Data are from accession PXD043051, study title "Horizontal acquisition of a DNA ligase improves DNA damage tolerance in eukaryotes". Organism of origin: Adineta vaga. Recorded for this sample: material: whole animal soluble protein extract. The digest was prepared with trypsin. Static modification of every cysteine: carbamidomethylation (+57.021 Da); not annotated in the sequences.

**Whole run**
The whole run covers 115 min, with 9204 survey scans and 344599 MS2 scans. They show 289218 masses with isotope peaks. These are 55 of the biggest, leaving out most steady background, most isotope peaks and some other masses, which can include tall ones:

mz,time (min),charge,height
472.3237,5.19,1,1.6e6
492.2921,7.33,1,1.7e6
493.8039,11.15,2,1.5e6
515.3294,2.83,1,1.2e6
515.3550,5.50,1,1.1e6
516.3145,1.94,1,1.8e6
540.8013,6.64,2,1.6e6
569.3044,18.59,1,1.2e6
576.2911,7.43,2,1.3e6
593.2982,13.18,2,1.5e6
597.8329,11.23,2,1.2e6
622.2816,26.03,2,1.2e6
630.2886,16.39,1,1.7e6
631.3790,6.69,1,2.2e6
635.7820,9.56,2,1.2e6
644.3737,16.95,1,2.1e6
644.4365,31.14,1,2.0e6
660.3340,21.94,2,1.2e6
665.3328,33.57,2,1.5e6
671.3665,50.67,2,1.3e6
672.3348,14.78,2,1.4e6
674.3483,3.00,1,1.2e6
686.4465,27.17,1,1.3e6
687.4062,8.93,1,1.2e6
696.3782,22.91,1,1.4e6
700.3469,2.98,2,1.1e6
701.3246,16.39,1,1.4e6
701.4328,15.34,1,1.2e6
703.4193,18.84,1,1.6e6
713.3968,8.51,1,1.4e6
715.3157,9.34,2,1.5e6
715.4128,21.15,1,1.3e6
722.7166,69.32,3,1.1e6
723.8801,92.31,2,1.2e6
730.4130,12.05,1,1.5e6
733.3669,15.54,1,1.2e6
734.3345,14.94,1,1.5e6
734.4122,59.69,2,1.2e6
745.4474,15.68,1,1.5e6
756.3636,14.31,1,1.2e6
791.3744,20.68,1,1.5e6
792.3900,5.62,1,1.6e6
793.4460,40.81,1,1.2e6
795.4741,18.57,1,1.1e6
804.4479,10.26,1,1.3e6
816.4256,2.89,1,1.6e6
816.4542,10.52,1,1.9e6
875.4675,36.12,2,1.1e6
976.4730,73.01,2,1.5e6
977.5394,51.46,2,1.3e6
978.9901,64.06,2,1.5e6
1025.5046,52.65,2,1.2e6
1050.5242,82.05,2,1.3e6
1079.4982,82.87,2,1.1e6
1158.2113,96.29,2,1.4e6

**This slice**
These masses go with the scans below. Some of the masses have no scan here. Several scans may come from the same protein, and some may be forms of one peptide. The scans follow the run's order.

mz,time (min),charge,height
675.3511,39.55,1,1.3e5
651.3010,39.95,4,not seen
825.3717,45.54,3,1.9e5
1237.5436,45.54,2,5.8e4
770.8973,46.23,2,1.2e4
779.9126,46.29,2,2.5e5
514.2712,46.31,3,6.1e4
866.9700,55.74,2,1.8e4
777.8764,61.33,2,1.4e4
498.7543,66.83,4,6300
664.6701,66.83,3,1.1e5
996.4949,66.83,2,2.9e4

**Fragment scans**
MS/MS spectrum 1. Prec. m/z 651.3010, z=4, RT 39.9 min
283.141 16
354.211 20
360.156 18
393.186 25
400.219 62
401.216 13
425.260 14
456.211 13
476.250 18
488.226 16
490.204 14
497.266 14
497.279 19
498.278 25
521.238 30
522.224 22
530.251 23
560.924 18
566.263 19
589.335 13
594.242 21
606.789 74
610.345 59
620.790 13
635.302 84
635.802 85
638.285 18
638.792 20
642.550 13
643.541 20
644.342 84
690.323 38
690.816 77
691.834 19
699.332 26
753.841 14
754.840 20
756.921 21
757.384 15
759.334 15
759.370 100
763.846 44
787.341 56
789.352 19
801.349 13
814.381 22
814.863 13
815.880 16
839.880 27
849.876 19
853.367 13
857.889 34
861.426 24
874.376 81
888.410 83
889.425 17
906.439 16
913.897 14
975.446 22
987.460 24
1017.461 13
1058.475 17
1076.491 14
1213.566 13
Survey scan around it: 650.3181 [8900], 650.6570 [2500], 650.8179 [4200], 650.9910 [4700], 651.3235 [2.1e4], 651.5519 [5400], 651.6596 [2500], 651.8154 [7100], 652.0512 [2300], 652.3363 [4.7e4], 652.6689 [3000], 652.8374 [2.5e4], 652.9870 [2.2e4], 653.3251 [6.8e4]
Likeliest peptide: unidentified

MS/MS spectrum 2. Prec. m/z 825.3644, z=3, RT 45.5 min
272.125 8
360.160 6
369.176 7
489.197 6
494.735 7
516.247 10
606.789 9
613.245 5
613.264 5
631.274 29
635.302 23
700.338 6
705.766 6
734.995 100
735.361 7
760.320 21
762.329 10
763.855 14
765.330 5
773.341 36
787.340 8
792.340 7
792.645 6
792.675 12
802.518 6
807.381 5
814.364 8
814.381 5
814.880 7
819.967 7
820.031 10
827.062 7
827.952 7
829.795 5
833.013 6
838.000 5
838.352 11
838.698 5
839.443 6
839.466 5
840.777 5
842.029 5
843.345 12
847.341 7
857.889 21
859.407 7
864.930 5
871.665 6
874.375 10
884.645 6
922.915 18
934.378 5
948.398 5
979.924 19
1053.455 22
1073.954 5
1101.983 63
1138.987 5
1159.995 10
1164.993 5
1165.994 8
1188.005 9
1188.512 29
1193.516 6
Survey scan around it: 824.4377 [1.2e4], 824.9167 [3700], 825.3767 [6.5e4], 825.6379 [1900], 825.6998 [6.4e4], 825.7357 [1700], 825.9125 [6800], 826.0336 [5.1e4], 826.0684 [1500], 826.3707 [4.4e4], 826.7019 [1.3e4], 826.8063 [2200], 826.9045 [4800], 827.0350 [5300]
Likeliest peptide: no reliable match

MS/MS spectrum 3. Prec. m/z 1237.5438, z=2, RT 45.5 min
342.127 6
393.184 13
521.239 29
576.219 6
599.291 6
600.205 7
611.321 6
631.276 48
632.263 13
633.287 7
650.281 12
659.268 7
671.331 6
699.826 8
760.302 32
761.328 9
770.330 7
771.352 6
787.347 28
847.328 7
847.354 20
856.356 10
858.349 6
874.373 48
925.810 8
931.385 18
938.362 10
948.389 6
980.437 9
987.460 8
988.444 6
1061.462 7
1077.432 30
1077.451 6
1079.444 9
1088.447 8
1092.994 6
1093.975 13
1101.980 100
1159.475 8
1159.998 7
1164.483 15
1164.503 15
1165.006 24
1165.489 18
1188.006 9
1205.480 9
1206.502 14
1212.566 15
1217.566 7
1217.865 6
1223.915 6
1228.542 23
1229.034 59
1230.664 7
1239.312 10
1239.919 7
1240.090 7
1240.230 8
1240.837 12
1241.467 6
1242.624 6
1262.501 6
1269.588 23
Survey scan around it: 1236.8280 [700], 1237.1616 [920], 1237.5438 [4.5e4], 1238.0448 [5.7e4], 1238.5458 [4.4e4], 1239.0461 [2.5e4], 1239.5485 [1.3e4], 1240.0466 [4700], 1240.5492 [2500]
Likeliest peptide: no reliable match

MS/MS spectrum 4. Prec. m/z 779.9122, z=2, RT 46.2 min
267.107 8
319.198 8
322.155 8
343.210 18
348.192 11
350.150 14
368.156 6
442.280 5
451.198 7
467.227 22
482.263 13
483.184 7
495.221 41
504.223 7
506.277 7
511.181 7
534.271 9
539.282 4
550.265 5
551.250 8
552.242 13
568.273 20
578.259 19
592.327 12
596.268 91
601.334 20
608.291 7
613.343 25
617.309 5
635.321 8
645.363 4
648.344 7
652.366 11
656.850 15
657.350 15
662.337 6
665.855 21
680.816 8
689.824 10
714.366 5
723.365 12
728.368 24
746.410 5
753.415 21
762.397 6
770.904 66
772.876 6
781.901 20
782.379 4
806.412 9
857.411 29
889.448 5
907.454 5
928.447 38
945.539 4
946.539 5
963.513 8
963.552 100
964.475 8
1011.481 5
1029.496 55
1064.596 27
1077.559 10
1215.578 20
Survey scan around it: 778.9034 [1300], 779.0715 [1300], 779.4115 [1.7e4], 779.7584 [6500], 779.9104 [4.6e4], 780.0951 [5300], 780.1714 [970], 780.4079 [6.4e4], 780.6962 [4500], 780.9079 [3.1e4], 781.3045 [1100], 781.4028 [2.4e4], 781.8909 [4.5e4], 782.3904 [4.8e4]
Likeliest peptide: LDEHTPLTGLYTAK
Conf.: confident
Source protein: a variant or close relative of Aldehyde dehydrogenase domain-containing protein (XAT740_LOCUS7971, A0A813ZLB1, Adineta ricciae)
Peak assignments: 319.198: y3 +TAK, 482.263: y4 +Y, 652.366: y6 +GL, 753.415: y7 +T, 963.552: y9 +PL, 1064.596: y10 +T, 601.334: y11++ +H, 665.855: y12++ +E, 723.365: y13++ +D, 495.221: b4, 596.268: b5 +T, 806.412: b7 +PL, 907.454: b8 +T, 964.475: b9 +G, 1077.559: b10 +L, 539.282: b10++, 945.539: y9-H2O, 592.327: y11-H2O++, 656.850: y12-H2O++, 714.366: y13-H2O++, 578.259: b5-H2O, 889.448: b8-H2O, 662.337: b12-H2O++, 467.227: a4, 568.273: a5, 770.904: precursor-H2O++, 267.107: EH internal, 368.156: EHT internal, 483.184: DEHT internal, 645.363: PLTGLY internal, 657.350: y12-H2O++ iso1, 946.539: y9-H2O iso1

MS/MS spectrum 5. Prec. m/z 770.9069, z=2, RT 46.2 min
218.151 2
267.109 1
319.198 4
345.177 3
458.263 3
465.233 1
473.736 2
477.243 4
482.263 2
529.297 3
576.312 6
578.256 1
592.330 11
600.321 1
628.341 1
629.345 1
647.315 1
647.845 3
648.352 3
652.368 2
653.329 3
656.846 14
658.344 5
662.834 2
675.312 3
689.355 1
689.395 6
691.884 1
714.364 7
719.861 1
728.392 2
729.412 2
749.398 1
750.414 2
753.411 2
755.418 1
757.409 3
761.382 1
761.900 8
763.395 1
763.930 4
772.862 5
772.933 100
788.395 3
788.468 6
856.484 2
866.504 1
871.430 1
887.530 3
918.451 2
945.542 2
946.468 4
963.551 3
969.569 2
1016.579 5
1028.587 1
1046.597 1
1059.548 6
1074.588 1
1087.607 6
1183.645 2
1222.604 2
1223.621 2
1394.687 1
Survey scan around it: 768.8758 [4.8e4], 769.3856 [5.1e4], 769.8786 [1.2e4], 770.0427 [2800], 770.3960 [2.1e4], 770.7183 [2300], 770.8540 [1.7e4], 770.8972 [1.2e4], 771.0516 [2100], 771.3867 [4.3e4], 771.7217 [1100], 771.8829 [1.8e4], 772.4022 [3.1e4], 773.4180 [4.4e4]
Relative to scan 4, the neutral mass is about 18.01 Da lighter. Shared peaks include that scan's y3, y4, y6, y7 and y9. Shifted by that mass: scan 4's b5 to 578.256, b7 to 788.395, b9 to 946.468, b10 to 1059.548, y10 to 1046.597.
Likeliest peptide: LDEHT[Dehydrated]PLTGLYTAK
Conf.: fairly confident
Source protein: a variant or close relative of Aldehyde dehydrogenase domain-containing protein (XAT740_LOCUS7971, A0A813ZLB1, Adineta ricciae)
Peak assignments: 218.151: y2 +AK, 319.198: y3 +T, 482.263: y4 +Y, 652.368: y6 +GL, 753.411: y7 +T, 866.504: y8 +L, 963.551: y9 +P, 1046.597: y10 +T[Dehydrated], 1183.645: y11 +H, 592.330: y11++, 656.846: y12++ +E, 714.364: y13++ +D, 578.256: b5, 675.312: b6 +P, 788.395: b7 +L, 946.468: b9 +TG, 473.736: b9++, 1059.548: b10 +L, 1222.604: b11 +Y, 1394.687: b13 +TA, 465.233: y4-NH3, 945.542: y9-H2O, 1028.587: y10-H2O, 647.845: y12-H2O++, 871.430: b8-H2O, 653.329: b12-H2O++, 647.315: a6, 761.900: precursor-H2O++, 648.352: y12-H2O++ iso1

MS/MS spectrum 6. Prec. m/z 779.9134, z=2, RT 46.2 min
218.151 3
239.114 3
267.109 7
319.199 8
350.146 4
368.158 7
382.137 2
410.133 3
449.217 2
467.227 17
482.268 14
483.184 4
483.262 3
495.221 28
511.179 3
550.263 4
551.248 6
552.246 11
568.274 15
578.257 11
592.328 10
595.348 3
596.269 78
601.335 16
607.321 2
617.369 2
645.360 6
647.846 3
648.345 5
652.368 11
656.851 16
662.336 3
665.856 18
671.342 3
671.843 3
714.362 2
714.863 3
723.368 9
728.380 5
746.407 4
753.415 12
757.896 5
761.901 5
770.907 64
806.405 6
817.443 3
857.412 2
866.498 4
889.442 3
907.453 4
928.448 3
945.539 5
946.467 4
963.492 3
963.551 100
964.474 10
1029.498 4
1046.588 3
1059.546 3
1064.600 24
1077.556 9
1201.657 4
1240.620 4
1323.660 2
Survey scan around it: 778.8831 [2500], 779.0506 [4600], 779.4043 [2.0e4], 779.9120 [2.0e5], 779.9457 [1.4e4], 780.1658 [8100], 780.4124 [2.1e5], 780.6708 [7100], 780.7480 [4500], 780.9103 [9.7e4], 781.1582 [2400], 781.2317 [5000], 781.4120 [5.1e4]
The same precursor as scan 4 and at about the same time. Recurring here: that scan's y4, y6, y7, y9, y10, y11++, y12++ and y13++.
Likeliest peptide: LDEHTPLTGLYTAK
Conf.: confident
Source protein: a variant or close relative of Aldehyde dehydrogenase domain-containing protein (XAT740_LOCUS7971, A0A813ZLB1, Adineta ricciae)
Peak assignments: 218.151: y2 +AK, 319.199: y3 +T, 482.268: y4 +Y, 595.348: y5 +L, 652.368: y6 +G, 753.415: y7 +T, 866.498: y8 +L, 963.551: y9 +P, 1064.600: y10 +T, 1201.657: y11 +H, 601.335: y11++, 665.856: y12++ +E, 723.368: y13++ +D, 495.221: b4, 596.269: b5 +T, 806.405: b7 +PL, 907.453: b8 +T, 964.474: b9 +G, 1077.556: b10 +L, 1240.620: b11 +Y, 671.342: b12++ +T, 945.539: y9-H2O, 1046.588: y10-H2O, 592.328: y11-H2O++, 656.851: y12-H2O++, 714.362: y13-H2O++, 714.863: y13-NH3++, 578.257: b5-H2O, 889.442: b8-H2O, 946.467: b9-H2O, 1059.546: b10-H2O, 1323.660: b12-H2O, 662.336: b12-H2O++, 467.227: a4, 568.274: a5, 770.907: precursor-H2O++, 239.114: HT internal, 267.109: EH internal, 350.146: EHT-H2O internal, 368.158: EHT internal, 382.137: DEH internal, 483.184: DEHT internal, 645.360: PLTGLY internal, 671.843: b12++ iso1

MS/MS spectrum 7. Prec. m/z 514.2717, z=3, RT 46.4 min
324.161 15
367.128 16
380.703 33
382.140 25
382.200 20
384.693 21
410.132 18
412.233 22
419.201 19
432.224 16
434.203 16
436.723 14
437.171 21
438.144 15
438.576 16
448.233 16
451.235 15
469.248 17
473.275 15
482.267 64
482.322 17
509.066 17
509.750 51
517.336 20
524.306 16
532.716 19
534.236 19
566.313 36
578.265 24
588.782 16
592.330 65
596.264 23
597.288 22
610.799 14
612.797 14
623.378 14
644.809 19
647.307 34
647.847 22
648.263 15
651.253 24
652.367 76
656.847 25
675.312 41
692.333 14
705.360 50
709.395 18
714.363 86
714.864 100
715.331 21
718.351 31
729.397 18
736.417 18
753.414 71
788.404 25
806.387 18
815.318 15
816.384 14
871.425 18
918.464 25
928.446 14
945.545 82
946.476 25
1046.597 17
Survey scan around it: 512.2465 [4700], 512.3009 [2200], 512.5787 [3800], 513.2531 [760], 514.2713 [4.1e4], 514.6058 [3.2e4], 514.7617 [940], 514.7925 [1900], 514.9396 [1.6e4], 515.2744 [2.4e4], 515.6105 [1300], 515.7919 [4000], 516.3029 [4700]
Same neutral mass and time as scan 5, whose b9, y4, y6, y7, y10, y11++, y12++ and y13++ are here too. So it is probably the same peptide, though this scan can't settle it alone.
Likeliest peptide: unknown

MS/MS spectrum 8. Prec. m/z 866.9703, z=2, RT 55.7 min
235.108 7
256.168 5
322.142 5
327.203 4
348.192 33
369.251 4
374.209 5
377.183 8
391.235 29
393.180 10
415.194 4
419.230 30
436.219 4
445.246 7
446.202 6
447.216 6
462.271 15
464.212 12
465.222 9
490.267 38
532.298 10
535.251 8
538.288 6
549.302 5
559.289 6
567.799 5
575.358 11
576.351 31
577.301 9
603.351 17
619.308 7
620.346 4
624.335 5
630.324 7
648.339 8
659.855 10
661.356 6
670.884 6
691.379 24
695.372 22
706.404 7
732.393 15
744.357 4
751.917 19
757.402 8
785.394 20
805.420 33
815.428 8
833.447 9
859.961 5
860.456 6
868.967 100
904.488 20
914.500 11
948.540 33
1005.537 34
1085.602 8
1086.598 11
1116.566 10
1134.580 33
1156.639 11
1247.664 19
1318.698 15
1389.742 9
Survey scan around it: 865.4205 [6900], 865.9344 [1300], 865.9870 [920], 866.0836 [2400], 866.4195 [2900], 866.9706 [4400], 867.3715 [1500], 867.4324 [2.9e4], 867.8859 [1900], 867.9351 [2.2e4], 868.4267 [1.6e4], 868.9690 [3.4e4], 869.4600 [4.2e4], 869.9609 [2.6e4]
Likeliest peptide: AYLAALETLN[Ammonia-loss]NGKPFK
Conf.: doubtful
Alternatives: AYLAALETLNN[Ammonia-loss]GKPFK (doubtful)
Source protein: a variant or close relative of Aldehyde dehydrogenase domain-containing protein (XAT740_LOCUS7971, A0A813ZLB1, Adineta ricciae), if the peptide is right
Peak assignments (top candidate): 391.235: y3 +PFK, 576.351: y5 +GK, 235.108: b2 +AY, 348.192: b3 +L, 419.230: b4 +A, 490.267: b5 +A, 603.351: b6 +L, 732.393: b7 +E, 833.447: b8 +T, 374.209: y3-NH3, 815.428: b8-H2O, 462.271: a5, 575.358: a6, 256.168: LAA internal, 369.251: LAAL internal

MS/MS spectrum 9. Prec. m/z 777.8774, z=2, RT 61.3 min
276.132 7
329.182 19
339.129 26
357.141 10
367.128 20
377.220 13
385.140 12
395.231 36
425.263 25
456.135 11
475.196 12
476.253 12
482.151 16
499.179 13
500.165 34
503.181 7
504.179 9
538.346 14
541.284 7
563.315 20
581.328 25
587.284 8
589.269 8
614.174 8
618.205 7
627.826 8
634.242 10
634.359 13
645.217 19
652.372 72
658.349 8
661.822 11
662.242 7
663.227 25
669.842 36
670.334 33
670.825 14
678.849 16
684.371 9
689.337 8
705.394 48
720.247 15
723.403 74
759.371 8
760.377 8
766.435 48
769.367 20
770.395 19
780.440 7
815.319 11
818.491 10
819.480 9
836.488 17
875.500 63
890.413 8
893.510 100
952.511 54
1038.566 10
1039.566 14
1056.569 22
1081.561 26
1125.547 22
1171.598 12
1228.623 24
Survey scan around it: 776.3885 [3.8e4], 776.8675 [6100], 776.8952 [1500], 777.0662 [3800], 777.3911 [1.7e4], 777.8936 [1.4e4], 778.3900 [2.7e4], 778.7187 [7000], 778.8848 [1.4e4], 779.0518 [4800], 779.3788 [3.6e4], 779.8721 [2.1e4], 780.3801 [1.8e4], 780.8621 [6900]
Likeliest peptide: ANDS[Dehydrated]EYGLAASVFTK
Conf.: doubtful
Alternatives: AND[Dehydrated]SEYGLAASVFTK (doubtful); ANDSE[Dehydrated]YGLAASVFTK (doubtful)
Source protein: a variant or close relative of Aldehyde dehydrogenase domain-containing protein (XAT740_LOCUS7971, A0A813ZLB1, Adineta ricciae)
Peak assignments (top candidate): 395.231: y3 +FTK, 581.328: y5 +SV, 652.372: y6 +A, 723.403: y7 +A, 836.488: y8 +L, 893.510: y9 +G, 1056.569: y10 +Y, 627.826: y12++ +S[Dehydrated]E, 499.179: b5, 662.242: b6 +Y, 377.220: y3-H2O, 563.315: y5-H2O, 634.359: y6-H2O, 705.394: y7-H2O, 875.500: y9-H2O, 1038.566: y10-H2O, 482.151: b5-NH3, 645.217: b6-NH3, 815.319: b8-NH3, 769.367: precursor-NH3++, 329.182: AASV internal

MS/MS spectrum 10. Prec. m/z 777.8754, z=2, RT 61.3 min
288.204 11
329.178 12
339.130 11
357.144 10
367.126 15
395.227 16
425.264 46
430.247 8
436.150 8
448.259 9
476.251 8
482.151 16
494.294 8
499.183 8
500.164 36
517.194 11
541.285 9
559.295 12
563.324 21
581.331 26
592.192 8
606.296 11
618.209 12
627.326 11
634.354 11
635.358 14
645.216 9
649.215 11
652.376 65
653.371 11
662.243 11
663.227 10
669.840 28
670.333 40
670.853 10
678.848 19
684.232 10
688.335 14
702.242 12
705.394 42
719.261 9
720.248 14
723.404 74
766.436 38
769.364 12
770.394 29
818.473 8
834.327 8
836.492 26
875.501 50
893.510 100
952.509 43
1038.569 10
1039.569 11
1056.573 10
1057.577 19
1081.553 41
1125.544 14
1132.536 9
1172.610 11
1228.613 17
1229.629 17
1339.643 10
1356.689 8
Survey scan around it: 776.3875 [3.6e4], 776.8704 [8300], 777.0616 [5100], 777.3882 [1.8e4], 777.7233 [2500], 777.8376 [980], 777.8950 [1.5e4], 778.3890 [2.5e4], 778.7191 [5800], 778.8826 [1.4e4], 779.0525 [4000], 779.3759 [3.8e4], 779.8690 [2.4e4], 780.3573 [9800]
Likeliest peptide: AND[Dehydrated]SEYGLAASVFTK
Conf.: doubtful
Alternatives: ANDS[Dehydrated]EYGLAASVFTK (doubtful); ANDSE[Dehydrated]YGLAASVFTK (doubtful)
Source protein: a variant or close relative of Aldehyde dehydrogenase domain-containing protein (XAT740_LOCUS7971, A0A813ZLB1, Adineta ricciae)
Peak assignments (top candidate): 395.227: y3 +FTK, 494.294: y4 +V, 581.331: y5 +S, 652.376: y6 +A, 723.404: y7 +A, 836.492: y8 +L, 893.510: y9 +G, 1056.573: y10 +Y, 499.183: b5, 662.243: b6 +Y, 719.261: b7 +G, 563.324: y5-H2O, 634.354: y6-H2O, 705.394: y7-H2O, 818.473: y8-H2O, 875.501: y9-H2O, 1038.569: y10-H2O, 482.151: b5-NH3, 645.216: b6-NH3, 702.242: b7-NH3, 769.364: precursor-NH3++, 1039.569: y10-H2O iso1

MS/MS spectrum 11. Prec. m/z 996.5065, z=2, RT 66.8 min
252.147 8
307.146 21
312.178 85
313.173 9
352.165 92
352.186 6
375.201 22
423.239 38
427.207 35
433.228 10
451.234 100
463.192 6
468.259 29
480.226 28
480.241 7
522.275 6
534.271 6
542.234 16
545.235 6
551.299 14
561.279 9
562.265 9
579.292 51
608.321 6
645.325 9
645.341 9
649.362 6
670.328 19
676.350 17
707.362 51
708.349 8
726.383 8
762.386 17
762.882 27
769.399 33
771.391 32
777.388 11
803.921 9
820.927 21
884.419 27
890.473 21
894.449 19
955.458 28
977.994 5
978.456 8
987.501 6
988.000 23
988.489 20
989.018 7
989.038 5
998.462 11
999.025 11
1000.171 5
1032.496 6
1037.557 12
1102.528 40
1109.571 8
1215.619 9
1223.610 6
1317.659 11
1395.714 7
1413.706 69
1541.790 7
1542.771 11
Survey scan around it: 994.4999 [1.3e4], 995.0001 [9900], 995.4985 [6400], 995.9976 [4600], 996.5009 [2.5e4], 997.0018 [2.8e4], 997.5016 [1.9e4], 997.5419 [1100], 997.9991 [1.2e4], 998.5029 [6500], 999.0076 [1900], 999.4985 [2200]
Likeliest peptide: GFFVQPTLFADVQDN[Deamidated]HR
Conf.: fairly confident
Source protein: a variant or close relative of Aldehyde dehydrogenase domain-containing protein (XAT740_LOCUS7971, A0A813ZLB1, Adineta ricciae)
Peak assignments: 312.178: y2 +HR, 427.207: y3 +N[Deamidated], 542.234: y4 +D, 894.449: y15++, 352.165: b3 +GFF, 451.234: b4 +V, 579.292: b5 +Q, 676.350: b6 +P, 777.388: b7 +T, 890.473: b8 +L, 1037.557: b9 +F, 1223.610: b11 +AD, 433.228: b4-H2O, 561.279: b5-H2O, 562.265: b5-NH3, 423.239: a4, 551.299: a5, 375.201: FVQ internal, 522.275: FFVQ internal, 645.325: PTLFAD internal

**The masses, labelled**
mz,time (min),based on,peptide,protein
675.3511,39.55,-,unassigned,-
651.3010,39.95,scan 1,unassigned,-
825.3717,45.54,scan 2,unassigned,-
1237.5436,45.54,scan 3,unassigned,-
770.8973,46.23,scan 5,LDEHT[Dehydrated]PLTGLYTAK,a variant or close relative of Aldehyde dehydrogenase domain-containing protein (A0A813ZLB1)
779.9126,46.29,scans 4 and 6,LDEHTPLTGLYTAK,a variant or close relative of Aldehyde dehydrogenase domain-containing protein (A0A813ZLB1)
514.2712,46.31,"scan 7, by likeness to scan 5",LDEHT[Dehydrated]PLTGLYTAK,a variant or close relative of Aldehyde dehydrogenase domain-containing protein (A0A813ZLB1)
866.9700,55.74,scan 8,AYLAALETLN[Ammonia-loss]NGKPFK (only a guess),"a variant or close relative of Aldehyde dehydrogenase domain-containing protein (A0A813ZLB1), if the peptide is right"
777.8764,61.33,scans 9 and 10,ANDS[Dehydrated]EYGLAASVFTK (site uncertain),a variant or close relative of Aldehyde dehydrogenase domain-containing protein (A0A813ZLB1)
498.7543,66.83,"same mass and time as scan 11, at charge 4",GFFVQPTLFADVQDN[Deamidated]HR,a variant or close relative of Aldehyde dehydrogenase domain-containing protein (A0A813ZLB1)
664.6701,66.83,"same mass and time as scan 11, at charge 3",GFFVQPTLFADVQDN[Deamidated]HR,a variant or close relative of Aldehyde dehydrogenase domain-containing protein (A0A813ZLB1)
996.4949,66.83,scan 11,GFFVQPTLFADVQDN[Deamidated]HR,a variant or close relative of Aldehyde dehydrogenase domain-containing protein (A0A813ZLB1)

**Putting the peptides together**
- Scans 4, 5, 6, 9, 10 and 11: 3 peptides of Aldehyde dehydrogenase domain-containing protein (XAT740_LOCUS7971, A0A813ZLB1, Adineta ricciae) or of its close relatives. Scan 8 may belong here too.